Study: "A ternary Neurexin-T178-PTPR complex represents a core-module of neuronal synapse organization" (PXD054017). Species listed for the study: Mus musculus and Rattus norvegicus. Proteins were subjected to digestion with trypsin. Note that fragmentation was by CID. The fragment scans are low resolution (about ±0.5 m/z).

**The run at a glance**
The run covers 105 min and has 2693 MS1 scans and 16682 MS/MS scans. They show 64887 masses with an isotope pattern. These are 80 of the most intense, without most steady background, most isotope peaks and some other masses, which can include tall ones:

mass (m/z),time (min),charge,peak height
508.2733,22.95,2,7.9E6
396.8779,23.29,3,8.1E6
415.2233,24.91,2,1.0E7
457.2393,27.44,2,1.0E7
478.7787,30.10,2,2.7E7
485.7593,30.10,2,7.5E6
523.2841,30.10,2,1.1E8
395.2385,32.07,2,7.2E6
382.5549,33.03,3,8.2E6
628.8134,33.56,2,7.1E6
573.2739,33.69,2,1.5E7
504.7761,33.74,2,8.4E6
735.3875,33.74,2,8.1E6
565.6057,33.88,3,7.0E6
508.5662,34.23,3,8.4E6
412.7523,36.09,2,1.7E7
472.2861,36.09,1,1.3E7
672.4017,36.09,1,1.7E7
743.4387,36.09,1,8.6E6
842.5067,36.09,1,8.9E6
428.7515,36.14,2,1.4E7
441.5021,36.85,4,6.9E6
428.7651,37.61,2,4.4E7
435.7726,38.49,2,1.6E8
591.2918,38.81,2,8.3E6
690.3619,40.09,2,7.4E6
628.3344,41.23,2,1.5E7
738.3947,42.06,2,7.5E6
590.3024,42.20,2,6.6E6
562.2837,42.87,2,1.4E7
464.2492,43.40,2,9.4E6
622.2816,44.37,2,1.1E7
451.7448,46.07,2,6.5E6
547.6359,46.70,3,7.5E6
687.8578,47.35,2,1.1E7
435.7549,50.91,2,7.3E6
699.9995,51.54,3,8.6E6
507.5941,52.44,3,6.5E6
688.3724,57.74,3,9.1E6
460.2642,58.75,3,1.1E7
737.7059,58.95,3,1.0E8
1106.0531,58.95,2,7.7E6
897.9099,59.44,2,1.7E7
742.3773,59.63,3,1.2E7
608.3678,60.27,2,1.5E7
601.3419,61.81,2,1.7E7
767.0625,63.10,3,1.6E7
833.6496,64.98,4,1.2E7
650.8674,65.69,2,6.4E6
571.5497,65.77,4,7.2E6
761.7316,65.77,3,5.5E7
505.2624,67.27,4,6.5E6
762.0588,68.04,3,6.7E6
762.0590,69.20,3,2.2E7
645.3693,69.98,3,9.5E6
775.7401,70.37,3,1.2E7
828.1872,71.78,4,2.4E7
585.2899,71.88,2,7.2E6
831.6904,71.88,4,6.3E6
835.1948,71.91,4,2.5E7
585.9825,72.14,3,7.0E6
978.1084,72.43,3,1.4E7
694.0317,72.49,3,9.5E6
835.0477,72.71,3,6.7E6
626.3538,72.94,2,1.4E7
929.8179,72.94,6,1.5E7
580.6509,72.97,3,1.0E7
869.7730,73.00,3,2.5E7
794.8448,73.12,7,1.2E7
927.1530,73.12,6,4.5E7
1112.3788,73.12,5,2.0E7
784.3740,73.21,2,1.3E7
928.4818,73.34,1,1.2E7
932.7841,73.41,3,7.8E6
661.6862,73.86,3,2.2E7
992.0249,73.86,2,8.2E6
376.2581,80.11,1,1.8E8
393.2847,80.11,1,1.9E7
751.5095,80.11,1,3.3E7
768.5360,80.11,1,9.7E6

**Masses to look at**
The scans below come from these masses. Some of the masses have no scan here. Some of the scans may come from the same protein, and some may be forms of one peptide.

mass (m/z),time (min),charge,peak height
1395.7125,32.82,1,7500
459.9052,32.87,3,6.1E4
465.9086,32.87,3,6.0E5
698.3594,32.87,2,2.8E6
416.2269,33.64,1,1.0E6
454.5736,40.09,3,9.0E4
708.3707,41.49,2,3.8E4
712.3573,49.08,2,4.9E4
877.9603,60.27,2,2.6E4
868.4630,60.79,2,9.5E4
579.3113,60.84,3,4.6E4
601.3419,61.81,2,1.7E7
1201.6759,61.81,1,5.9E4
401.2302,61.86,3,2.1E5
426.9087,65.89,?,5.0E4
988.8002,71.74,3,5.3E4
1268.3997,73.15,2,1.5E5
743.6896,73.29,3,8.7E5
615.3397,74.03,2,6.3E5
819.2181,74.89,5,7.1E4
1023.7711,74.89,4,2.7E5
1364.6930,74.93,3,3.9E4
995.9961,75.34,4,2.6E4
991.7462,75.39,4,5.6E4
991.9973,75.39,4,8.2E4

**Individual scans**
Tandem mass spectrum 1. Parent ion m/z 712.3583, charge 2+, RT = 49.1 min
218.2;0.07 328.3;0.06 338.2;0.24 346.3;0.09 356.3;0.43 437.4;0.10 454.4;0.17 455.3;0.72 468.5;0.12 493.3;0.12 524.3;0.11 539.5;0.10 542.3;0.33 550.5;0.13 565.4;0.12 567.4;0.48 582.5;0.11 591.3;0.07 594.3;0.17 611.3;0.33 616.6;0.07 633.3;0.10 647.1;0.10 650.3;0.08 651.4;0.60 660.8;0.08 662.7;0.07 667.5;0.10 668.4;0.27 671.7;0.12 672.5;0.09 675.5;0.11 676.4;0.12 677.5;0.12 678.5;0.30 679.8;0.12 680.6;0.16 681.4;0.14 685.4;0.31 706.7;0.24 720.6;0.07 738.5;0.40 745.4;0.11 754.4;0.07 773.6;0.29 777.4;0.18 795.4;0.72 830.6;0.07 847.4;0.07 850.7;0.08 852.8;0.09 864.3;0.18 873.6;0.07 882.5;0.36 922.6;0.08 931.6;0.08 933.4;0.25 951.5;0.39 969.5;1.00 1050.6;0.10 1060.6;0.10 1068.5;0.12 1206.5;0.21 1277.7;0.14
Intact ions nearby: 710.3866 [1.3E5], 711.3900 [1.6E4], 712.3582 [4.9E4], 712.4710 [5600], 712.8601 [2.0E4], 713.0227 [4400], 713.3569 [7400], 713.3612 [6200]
Best hit: (fo)-ITLVSSGSGTM(ox)GAAK
Estimated confidence: 85%
Peak assignments:
ion	m/z
y2	218.2
b3-H2O	338.2
y4	346.3
b3	356.3
b4-H2O	437.4
b4	455.3
y5	493.3
b5-H2O	524.3
b5	542.3
y13-H2O++	582.5
y13++	591.3
y6	594.3
b6-H2O	611.3
y7	651.4
b7-H2O	668.4
y8	738.5
a8	745.4
b8	773.6
y9-H2O	777.4
y9	795.4
b9	830.6
y10	882.5
b10	931.6
y11	969.5
a11 or y12-H2O	1050.6
b11-H2O	1060.6
y12	1068.5
b13	1206.5
b14	1277.7

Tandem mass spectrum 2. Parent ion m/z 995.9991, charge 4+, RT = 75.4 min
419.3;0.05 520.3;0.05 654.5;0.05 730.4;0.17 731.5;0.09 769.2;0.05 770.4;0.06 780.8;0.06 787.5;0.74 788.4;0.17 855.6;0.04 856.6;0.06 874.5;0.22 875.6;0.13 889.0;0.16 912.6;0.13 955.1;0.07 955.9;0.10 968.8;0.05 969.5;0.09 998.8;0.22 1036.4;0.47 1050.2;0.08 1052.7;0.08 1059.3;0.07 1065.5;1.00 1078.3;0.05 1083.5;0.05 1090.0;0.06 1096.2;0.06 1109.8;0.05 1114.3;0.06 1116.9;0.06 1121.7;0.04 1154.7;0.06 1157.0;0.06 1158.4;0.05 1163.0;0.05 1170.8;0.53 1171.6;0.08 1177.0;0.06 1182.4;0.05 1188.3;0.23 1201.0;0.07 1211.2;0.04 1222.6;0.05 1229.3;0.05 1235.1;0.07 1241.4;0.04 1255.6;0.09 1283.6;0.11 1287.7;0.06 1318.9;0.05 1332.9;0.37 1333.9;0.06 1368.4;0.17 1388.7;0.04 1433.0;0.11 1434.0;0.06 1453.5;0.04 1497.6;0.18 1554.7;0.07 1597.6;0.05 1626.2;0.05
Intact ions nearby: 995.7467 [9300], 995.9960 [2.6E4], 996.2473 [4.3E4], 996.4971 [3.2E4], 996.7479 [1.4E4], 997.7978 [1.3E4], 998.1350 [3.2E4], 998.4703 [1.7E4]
Best hit: AEAFQM(ox)YQEAAQLDMLLEKLPQVAEEISGPLTSANK selected as M+1
Estimated confidence: 55%
Other candidates: AEAFQMYQEAAQLDM(ox)LLEKLPQVAEEISGPLTSANK selected as M+1 (30%)
Peak assignments, assuming the first:
ion	m/z
y5	520.3
y7	730.4
y7 isotope	731.5
y8-NH3	770.4
y8	787.5
y8 isotope	788.4
y9	874.5
y9 isotope	875.6
y10-H2O	969.5
b18++	1050.2
b20++	1170.8
y32+++	1188.3
b22++	1283.6
b23++	1332.9
b24++	1368.4
b25++	1433.0
b13 or b26++	1497.6

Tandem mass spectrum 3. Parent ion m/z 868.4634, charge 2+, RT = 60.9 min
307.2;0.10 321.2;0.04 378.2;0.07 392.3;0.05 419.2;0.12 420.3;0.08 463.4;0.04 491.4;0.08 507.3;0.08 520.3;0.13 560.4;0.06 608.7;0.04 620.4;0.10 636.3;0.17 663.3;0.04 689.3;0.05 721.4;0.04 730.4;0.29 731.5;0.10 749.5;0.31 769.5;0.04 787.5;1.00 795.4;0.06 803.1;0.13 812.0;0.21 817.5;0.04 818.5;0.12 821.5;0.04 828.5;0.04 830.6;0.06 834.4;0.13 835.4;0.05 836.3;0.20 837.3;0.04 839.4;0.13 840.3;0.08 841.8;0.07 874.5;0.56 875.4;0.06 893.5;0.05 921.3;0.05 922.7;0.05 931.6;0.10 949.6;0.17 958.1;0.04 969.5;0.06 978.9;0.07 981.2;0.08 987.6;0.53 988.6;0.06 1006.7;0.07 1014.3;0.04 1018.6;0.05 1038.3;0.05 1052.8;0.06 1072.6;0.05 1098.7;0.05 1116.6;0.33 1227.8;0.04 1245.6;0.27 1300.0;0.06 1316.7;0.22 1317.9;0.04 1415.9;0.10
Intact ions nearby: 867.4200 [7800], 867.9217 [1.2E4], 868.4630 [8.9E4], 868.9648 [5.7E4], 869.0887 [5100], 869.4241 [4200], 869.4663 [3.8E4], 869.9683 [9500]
Best hit: unknown

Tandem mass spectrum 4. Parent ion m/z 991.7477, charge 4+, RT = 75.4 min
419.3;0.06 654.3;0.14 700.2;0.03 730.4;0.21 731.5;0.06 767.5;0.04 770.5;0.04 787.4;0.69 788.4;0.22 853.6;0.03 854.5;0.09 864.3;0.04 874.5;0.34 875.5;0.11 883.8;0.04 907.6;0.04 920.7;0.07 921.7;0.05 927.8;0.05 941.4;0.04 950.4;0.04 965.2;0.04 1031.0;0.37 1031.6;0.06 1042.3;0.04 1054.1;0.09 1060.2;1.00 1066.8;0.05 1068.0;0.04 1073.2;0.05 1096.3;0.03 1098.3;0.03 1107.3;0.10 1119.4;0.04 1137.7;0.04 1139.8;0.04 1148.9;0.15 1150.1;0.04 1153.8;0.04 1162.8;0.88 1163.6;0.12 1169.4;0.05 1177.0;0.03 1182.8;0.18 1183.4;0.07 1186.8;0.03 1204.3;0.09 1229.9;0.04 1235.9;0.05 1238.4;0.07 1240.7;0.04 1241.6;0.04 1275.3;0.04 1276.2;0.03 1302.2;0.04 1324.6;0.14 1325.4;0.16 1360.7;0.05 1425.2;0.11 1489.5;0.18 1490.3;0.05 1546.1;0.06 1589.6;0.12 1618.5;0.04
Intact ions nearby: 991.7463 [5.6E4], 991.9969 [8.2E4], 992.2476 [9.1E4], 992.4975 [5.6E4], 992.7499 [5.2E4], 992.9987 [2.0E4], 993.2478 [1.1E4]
Best hit: AEAFQMYQEAAQLDMLLEKLPQVAEEISGPLTSANK
Estimated confidence: 90%
Peak assignments:
ion	m/z
y7	730.4
y7 isotope	731.5
y8	787.4
y8 isotope	788.4
y9	874.5
y9 isotope	875.5
b9	1098.3
y21++	1119.4
b20++	1162.8
b10	1169.4
y32+++	1182.8
b11	1240.7
b22++	1275.3
b23++	1324.6
b26++ or y28-H2O++	1489.5
b28++	1589.6

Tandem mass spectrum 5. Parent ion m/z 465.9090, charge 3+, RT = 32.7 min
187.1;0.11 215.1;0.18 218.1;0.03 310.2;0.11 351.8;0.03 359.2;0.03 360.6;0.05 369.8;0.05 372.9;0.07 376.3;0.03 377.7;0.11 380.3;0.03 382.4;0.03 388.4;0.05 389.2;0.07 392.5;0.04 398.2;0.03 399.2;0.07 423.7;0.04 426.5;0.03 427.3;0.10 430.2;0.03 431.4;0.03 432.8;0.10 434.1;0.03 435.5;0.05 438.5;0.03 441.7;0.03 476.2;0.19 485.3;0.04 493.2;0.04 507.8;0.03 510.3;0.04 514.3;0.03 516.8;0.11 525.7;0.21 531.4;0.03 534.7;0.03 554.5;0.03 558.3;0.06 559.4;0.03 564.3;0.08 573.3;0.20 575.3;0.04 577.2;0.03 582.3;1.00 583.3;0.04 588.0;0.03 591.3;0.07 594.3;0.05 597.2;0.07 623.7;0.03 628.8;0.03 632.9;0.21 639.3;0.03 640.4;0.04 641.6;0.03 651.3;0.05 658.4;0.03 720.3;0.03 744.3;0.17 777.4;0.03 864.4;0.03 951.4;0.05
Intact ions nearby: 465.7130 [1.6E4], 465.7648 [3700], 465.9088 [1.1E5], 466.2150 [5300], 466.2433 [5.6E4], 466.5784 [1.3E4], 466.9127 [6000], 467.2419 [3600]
Against scan 1, this peptide measures about 28.00 Da lighter. Shared peaks include that scan's y2, y5, y6, y7 and y13++. Shifted by that mass: that scan's b4 to 427.3, b5 to 514.3.
Best hit: ITLVSSGSGTM(ox)GAAK
Estimated confidence: 99%
Peak assignments:
ion	m/z
a2	187.1
b2	215.1
y2	218.1
b3-H2O	310.2
y8++	369.8
y9++	398.2
b4	427.3
y10-H2O++	432.8
y10++	441.7
y5-NH3 or y11-H2O++	476.2
y11++	485.3
y5	493.2
b5	514.3
b11-H2O++	516.8
b11++ or y12-H2O++	525.7
a6	573.3
y13-H2O++	582.3
y13++	591.3
y6	594.3
y14-H2O++	632.9
y7	651.3
b7	658.4

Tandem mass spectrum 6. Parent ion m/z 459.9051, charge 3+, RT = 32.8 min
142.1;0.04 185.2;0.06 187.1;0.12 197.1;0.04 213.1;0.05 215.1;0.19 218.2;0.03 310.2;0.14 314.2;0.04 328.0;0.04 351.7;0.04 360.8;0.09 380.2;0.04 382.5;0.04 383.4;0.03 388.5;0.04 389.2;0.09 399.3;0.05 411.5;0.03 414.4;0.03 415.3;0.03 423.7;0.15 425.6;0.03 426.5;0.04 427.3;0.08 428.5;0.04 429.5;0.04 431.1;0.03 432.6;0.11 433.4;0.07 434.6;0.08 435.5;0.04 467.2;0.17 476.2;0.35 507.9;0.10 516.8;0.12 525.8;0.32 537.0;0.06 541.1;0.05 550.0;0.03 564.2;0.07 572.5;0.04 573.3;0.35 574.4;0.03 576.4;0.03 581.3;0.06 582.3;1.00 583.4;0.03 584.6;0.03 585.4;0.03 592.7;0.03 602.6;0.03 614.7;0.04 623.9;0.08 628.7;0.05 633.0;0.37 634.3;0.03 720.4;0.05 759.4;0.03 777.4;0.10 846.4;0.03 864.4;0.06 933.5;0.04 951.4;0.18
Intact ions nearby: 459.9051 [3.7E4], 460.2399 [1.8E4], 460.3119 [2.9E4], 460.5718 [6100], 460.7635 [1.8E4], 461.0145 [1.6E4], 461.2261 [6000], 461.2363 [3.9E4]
Best hit: ITLVSSGS(-h2o)GTM(ox)GAAK
Estimated confidence: 50%
Other candidates: ITLVSSGSGT(-h2o)M(ox)GAAK (40%)
Peak assignments, assuming the first:
ion	m/z
a2	187.1
b2-H2O	197.1
b2	215.1
y2	218.2
b3-H2O	310.2
y8++	360.8
y9++	389.2
y10-H2O++	423.7
b4	427.3
y10++	432.6
y11-H2O++	467.2
y11++	476.2
b11-H2O++	507.9
b11++ or y12-H2O++	516.8
y12++	525.8
a6 or y13-H2O++	573.3
y13++	582.3
y14++	633.0
y8	720.4
y9	777.4
y10-H2O	846.4
y10	864.4
y11	951.4

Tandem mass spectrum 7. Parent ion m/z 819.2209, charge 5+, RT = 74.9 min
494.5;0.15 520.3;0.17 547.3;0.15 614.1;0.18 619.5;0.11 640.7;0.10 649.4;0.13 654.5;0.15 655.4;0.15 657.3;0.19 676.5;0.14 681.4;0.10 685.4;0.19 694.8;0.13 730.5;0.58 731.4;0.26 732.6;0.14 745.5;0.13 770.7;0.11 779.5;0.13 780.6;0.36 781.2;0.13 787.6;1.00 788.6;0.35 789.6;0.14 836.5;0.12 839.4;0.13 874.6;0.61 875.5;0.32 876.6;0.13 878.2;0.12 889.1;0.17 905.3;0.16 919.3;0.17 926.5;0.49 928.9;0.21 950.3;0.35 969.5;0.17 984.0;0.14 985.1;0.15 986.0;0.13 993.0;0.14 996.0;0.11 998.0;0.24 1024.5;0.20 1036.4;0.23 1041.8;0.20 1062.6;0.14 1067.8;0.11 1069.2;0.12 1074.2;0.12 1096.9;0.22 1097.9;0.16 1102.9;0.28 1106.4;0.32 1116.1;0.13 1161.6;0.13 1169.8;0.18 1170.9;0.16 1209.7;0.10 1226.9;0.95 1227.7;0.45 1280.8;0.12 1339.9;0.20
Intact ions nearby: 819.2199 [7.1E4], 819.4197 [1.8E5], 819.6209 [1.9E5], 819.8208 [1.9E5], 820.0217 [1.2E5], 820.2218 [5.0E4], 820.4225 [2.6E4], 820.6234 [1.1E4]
Compared with scan 4, this peptide measures about 128.11 Da heavier. Shared peaks include scan 4's y7, y8 and y9. Shifted by that mass, divided by the ion's charge: that scan's b20++ to 1226.9 (b21++ here).
Best hit: KAEAFQMYQEAAQLDMLLEKLPQVAEEISGPLTSANK
Estimated confidence: 99%
Peak assignments:
ion	m/z
y10++	494.5
y5	520.3
b10++	614.1
b11++	649.4
y7	730.5
y7 isotope	731.4
b20+++	780.6
y8	787.6
y8 isotope	788.6
y9	874.6
y9 isotope	875.5
b24+++	926.5
b25+++	950.3
b8	969.5
b17++	985.1
b18++	1041.8
y20++	1062.6
b19++	1106.4
b21++	1226.9

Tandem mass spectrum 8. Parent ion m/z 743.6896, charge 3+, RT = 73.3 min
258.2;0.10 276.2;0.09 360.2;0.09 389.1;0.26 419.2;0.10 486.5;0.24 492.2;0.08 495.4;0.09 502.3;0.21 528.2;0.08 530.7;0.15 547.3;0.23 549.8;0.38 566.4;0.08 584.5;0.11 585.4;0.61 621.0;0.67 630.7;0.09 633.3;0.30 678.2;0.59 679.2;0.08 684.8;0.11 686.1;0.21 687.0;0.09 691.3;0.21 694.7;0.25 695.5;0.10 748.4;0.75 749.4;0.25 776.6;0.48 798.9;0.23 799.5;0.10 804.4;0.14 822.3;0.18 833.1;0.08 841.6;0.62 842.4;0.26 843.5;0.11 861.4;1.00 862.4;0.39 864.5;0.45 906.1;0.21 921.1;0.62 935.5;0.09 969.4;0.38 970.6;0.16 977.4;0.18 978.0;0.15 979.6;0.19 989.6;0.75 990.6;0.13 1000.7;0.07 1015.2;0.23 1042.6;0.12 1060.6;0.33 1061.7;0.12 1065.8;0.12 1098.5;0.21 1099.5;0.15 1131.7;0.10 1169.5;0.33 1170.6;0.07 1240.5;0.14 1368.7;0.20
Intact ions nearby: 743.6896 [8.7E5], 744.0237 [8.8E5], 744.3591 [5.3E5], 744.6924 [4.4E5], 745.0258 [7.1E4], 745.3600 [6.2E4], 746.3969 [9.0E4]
Compared with scan 4, this peptide measures about 1734.91 Da lighter. The peaks in common include scan 4's b9, b10 and b11.
Best hit: AEAFQMYQEAAQLDMLLEK
Estimated confidence: 99%
Peak assignments:
ion	m/z
y2-H2O	258.2
y2	276.2
y3	389.1
b4	419.2
y8++	495.4
y4	502.3
y9++	530.7
b5	547.3
b9++	549.8
y10++	566.4
b10++	585.4
b11++	621.0
y11++	630.7
y5	633.3
b6	678.2
b6 isotope	679.2
b12++	684.8
y12-H2O++	686.1
y12++	694.7
y6	748.4
y6 isotope	749.4
y13++	776.6
b14++	798.9
y14-H2O++	833.1
b7	841.6
b7 isotope	842.4
y7	861.4
y7 isotope	862.4
b15++	864.5
y15++	906.1
b16++	921.1
b8	969.4
b8 isotope	970.6
b17++	977.4
y16++	979.6
y8	989.6
y8 isotope	990.6
y17++	1015.2
y9	1060.6
y9 isotope	1061.7
b9	1098.5
b9 isotope	1099.5
y10	1131.7
b10	1169.5
b10 isotope	1170.6
b11	1240.5
b12	1368.7

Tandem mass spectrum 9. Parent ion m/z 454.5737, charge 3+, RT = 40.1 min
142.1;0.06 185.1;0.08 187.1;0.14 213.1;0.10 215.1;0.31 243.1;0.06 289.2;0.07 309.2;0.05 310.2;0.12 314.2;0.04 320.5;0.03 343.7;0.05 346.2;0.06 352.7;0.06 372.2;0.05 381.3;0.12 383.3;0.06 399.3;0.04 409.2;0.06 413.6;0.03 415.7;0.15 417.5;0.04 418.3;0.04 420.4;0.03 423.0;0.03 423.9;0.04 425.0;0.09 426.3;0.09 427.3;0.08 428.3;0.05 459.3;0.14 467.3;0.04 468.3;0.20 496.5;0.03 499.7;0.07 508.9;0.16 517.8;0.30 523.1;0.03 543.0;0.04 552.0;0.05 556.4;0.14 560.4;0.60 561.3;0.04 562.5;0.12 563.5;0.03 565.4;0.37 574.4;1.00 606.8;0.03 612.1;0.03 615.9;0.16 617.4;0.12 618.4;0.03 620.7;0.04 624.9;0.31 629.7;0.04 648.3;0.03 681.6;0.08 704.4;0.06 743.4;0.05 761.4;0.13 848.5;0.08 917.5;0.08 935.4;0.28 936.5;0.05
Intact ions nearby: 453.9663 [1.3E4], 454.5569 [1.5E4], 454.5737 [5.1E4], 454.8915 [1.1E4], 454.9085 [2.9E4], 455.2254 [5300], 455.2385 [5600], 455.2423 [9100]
Compared with scan 5, the neutral mass is about 34.01 Da lighter. Shared peaks include scan 5's b2. Shifted by that mass, divided by the ion's charge: that scan's y6 to 560.4, y7 to 617.4, y8++ to 352.7, y9++ to 381.3, y10++ to 425.0.
Best hit: ITLVSSGSGT(-h2o)MGAAK
Estimated confidence: 70%
Peak assignments:
ion	m/z
a2	187.1
b2	215.1
y3	289.2
y7++	309.2
b3-H2O	310.2
y4	346.2
y8++	352.7
y9++	381.3
y10-H2O++	415.7
y10++	425.0
y5-H2O or y11-H2O++	459.3
y11++	468.3
b11++ or y12-H2O++	508.9
y12++	517.8
y6	560.4
y6 isotope	561.3
y13-H2O++	565.4
y13++	574.4
y14-H2O++	615.9
y7	617.4
y7 isotope	618.4
y14++	624.9
y8	704.4
y9-H2O	743.4
y9	761.4
y10	848.5
y11-H2O	917.5
y11	935.4
y11 isotope	936.5

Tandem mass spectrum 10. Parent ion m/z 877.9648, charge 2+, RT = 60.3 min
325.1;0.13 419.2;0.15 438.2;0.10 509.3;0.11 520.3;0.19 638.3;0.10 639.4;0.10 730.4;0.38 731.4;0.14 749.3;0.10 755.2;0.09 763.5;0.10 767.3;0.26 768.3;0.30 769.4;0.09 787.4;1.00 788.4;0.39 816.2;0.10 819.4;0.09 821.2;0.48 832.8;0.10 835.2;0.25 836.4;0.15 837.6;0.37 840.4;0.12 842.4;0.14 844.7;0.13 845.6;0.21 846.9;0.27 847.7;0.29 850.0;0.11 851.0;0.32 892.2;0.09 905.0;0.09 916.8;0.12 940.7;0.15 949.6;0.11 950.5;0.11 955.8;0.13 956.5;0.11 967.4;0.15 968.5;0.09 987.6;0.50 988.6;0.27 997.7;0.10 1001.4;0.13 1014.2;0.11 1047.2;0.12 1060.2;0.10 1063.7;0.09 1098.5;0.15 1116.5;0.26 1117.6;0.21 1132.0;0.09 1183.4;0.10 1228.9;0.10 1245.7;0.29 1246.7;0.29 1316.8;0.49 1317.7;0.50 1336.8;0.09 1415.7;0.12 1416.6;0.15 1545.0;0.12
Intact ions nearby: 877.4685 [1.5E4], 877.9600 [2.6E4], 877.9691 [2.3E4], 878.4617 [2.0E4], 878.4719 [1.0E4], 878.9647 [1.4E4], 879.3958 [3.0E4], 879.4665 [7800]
Best hit: LPQVAEEISGPLTSANK selected as M+1
Estimated confidence: 80%
Peak assignments:
ion	m/z
y4	419.2
b4	438.2
b5	509.3
y5	520.3
b6	638.3
y7	730.4
y7 isotope	731.4
b7-H2O	749.3
b7	767.3
y8	787.4
y8 isotope	788.4
y16++	821.2
b9-H2O	949.6
b9-NH3	950.5
b9	967.4
b9 isotope	968.5
y10	987.6
y10 isotope	988.6
y11	1116.5
y11 isotope	1117.6
y12	1245.7
y13	1316.8
b13-H2O	1317.7
y14	1415.7

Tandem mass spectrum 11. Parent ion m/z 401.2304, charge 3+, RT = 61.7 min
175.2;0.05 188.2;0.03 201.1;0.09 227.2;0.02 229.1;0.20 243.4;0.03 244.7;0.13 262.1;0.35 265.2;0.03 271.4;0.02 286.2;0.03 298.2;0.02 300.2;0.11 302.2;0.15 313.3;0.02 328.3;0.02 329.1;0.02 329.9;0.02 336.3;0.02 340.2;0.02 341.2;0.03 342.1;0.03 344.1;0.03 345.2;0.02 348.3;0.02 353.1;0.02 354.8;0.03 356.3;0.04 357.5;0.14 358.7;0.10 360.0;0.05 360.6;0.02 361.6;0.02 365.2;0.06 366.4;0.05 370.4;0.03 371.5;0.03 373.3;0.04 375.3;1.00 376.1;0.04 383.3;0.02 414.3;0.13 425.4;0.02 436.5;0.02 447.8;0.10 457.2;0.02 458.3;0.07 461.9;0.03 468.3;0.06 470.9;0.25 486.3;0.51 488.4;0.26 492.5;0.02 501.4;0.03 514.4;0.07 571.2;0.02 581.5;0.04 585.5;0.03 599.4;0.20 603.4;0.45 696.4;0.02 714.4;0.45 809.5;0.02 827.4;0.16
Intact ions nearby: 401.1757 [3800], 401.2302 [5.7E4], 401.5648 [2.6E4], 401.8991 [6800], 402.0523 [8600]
Best hit: VTGEVLDILSR
Estimated confidence: 99%
Peak assignments:
ion	m/z
y1	175.2
y3++	188.2
b2	201.1
y4++	244.7
y2	262.1
b6++	300.2
y5++	302.2
y3	375.3
y3 isotope	376.1
b8++	414.3
b5-H2O	468.3
b9++	470.9
b5	486.3
y4	488.4
y9++	501.4
b10++	514.4
b6	599.4
y5	603.4
b7-H2O	696.4
b7	714.4
b8-H2O	809.5
b8	827.4

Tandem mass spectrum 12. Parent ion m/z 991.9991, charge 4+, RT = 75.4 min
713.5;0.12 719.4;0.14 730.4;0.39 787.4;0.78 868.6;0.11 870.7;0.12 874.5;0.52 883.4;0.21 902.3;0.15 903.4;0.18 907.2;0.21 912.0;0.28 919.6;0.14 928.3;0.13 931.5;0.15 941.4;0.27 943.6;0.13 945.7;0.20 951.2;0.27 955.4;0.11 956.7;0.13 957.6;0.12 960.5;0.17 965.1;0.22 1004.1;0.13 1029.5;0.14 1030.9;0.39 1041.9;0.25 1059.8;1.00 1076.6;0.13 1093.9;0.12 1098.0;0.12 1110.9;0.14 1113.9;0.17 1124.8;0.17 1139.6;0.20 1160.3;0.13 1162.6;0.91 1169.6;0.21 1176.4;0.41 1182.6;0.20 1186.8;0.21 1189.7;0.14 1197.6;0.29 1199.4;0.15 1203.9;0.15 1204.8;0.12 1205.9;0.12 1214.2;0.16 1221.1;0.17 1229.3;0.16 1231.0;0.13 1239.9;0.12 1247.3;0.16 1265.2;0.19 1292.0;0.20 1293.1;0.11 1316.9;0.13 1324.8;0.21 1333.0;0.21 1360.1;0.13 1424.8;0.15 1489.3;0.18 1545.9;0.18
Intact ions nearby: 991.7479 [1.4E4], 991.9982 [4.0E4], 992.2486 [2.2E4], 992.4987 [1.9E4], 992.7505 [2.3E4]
Best hit: AEAFQMYQEAAQLDMLLEKLPQVAEEISGPLTSANK selected as M+1
Estimated confidence: 90%
Peak assignments:
ion	m/z
y7	730.4
y8	787.4
y9	874.5
b18++ or y29+++	1041.9
b20++	1162.6
b10	1169.6
y13	1316.9
b23++	1324.8
b25++ or y27-H2O++	1424.8
b26++ or y28-H2O++	1489.3
b27++	1545.9

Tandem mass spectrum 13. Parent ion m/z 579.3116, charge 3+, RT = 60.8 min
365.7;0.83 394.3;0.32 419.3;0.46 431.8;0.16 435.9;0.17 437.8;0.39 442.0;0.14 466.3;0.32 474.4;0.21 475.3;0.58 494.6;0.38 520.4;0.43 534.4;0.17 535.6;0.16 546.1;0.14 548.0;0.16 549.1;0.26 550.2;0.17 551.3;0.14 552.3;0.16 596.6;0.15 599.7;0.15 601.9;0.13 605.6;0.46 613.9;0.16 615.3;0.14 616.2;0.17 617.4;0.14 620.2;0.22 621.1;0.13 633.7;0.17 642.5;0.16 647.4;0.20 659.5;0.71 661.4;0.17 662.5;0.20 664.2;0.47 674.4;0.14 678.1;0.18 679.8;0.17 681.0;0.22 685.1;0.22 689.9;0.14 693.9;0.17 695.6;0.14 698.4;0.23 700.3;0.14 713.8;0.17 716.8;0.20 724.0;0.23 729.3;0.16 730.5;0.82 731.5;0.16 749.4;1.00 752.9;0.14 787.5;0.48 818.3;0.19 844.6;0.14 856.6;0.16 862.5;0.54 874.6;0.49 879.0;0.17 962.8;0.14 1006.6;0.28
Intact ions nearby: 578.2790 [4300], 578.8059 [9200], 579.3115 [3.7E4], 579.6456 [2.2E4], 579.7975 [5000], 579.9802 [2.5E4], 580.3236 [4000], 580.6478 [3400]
Best hit: LPQVAE(-h2o)EISGPLTSANK
Estimated confidence: 45%
Other candidates: LPQVAEE(-h2o)ISGPLTSANK (25%)
Peak assignments, assuming the first:
ion	m/z
y8++	394.3
y4	419.3
b8++	431.8
y9++	437.8
b9-H2O++	466.3
b9++	475.3
y10++	494.6
y5	520.4
b11++	552.3
b13++	659.5
y7	730.5
y7 isotope	731.5
b7	749.4
y8	787.5
b8	862.5
y9	874.6
b10	1006.6

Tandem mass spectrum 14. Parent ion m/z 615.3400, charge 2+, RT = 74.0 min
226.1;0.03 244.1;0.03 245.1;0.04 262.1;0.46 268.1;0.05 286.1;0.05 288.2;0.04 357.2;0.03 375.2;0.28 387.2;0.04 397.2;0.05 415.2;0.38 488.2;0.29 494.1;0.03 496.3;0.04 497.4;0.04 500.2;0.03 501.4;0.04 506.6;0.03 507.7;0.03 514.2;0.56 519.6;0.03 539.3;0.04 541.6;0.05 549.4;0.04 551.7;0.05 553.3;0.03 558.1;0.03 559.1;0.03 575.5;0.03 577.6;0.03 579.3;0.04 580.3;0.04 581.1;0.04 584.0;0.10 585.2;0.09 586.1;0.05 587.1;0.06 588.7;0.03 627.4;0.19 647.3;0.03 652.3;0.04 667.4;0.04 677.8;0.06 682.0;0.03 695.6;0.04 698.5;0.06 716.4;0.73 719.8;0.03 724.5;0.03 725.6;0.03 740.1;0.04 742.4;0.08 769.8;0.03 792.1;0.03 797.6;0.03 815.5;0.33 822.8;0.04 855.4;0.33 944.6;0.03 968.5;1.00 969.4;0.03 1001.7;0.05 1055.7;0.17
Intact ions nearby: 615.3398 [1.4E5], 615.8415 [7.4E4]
Against scan 11, the neutral mass is about 28.00 Da heavier. Shared peaks include that scan's y2, y3 and y4. Shifted by that mass: scan 11's b5 to 514.2, b6 to 627.4, b7 to 742.4, b8 to 855.4.
Best hit: (fo)-VTGEVLDILSR
Estimated confidence: 90%
Peak assignments:
ion	m/z
y2-H2O	244.1
y2-NH3	245.1
y2	262.1
b3-H2O	268.1
b3	286.1
y3-H2O	357.2
y3	375.2
a4	387.2
b4-H2O	397.2
b4	415.2
y4	488.2
b5-H2O	496.3
b5	514.2
b6	627.4
y6-H2O	698.5
y6	716.4
b7	742.4
y7	815.5
b8	855.4
y8	944.6
b9	968.5
b9 isotope	969.4
b10	1055.7

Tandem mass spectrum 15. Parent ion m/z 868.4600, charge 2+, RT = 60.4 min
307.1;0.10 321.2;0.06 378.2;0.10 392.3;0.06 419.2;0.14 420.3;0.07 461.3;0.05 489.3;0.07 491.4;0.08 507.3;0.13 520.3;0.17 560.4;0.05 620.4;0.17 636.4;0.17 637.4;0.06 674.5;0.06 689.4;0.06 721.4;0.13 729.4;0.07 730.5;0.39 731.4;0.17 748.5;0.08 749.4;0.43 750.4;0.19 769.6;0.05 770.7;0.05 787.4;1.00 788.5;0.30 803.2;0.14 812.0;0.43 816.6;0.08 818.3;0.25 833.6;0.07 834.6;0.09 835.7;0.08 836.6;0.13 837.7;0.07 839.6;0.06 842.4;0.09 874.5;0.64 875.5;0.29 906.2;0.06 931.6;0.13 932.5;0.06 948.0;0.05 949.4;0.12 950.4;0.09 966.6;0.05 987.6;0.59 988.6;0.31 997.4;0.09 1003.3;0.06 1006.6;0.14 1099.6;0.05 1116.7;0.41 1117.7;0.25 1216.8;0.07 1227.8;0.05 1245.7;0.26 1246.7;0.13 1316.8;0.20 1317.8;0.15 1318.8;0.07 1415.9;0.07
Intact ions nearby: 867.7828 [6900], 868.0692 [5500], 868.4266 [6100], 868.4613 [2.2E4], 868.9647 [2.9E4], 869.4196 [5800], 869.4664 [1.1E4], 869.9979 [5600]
Best hit: no confident match

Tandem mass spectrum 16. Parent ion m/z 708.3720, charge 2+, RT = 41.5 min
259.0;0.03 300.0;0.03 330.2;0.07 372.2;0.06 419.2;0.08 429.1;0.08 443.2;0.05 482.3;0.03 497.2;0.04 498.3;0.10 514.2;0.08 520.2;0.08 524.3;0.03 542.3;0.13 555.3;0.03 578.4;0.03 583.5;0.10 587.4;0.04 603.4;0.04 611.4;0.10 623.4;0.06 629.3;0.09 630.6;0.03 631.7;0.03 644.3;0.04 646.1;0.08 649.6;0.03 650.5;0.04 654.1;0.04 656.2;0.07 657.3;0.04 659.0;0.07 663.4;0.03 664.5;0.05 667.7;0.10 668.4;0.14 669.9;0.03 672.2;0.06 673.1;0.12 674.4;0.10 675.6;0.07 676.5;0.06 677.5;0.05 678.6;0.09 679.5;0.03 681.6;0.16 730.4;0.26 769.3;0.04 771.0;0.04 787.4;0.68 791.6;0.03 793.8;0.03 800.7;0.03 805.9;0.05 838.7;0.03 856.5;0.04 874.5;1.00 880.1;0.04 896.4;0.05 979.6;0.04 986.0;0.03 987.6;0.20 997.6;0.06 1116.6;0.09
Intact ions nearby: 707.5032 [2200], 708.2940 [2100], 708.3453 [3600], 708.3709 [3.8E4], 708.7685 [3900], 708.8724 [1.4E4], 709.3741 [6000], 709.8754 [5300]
Against scan 4, the neutral mass is about 2548.23 Da lighter. Recurring here: scan 4's y7, y8 and y9.
Best hit: VAEEISGPLTSANK
Estimated confidence: 99%
Peak assignments:
ion	m/z
y4	419.2
b4	429.1
a5	514.2
y5	520.2
b5-H2O	524.3
b5	542.3
b6-H2O	611.4
y12++	623.4
b6	629.3
b7-H2O	668.4
y7	730.4
y8	787.4
y9-H2O	856.5
y9	874.5
b9	896.4
b10-H2O	979.6
y10	987.6
b10	997.6
y11	1116.6

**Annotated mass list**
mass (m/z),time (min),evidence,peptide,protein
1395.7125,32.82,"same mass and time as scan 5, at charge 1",ITLVSSGSGTM(ox)GAAK,Flot1
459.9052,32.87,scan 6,ITLVSSGS(-h2o)GTM(ox)GAAK (site uncertain),Flot1
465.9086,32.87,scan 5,ITLVSSGSGTM(ox)GAAK,Flot1
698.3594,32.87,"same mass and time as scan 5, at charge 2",ITLVSSGSGTM(ox)GAAK,Flot1
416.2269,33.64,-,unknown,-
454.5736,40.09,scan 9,ITLVSSGSGT(-h2o)MGAAK (uncertain),"Flot1, if the peptide is right"
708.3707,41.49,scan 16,VAEEISGPLTSANK,Flot1
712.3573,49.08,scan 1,(fo)-ITLVSSGSGTM(ox)GAAK,Flot1
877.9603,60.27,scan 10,LPQVAEEISGPLTSANK selected as M+1 (uncertain),"Flot1, if the peptide is right"
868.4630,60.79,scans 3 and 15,unknown,-
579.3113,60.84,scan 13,LPQVAE(-h2o)EISGPLTSANK (only a guess),"Flot1, if the peptide is right"
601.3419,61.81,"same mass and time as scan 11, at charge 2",VTGEVLDILSR,Flot1
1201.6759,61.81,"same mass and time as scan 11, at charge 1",VTGEVLDILSR,Flot1
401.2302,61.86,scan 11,VTGEVLDILSR,Flot1
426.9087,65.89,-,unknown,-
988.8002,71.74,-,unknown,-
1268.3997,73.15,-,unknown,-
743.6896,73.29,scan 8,AEAFQMYQEAAQLDMLLEK,Flot1
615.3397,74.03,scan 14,(fo)-VTGEVLDILSR,Flot1
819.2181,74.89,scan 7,KAEAFQMYQEAAQLDMLLEKLPQVAEEISGPLTSANK,Flot1
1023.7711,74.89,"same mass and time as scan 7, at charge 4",KAEAFQMYQEAAQLDMLLEKLPQVAEEISGPLTSANK,Flot1
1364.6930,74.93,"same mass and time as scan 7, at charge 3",KAEAFQMYQEAAQLDMLLEKLPQVAEEISGPLTSANK,Flot1
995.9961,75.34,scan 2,AEAFQM(ox)YQEAAQLDMLLEKLPQVAEEISGPLTSANK selected as M+1 (site uncertain),Flot1
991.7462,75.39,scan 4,AEAFQMYQEAAQLDMLLEKLPQVAEEISGPLTSANK,Flot1
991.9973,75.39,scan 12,AEAFQMYQEAAQLDMLLEKLPQVAEEISGPLTSANK selected as M+1,Flot1

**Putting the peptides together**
- Scans 1, 2, 4, 5, 6, 7, 8, 11, 12, 14 and 16: 6 peptides of Flotillin-1 (Flot1, O08917). These scans cover residues 341-403 of its 428 residues. Scans 9, 10 and 13 may belong here too.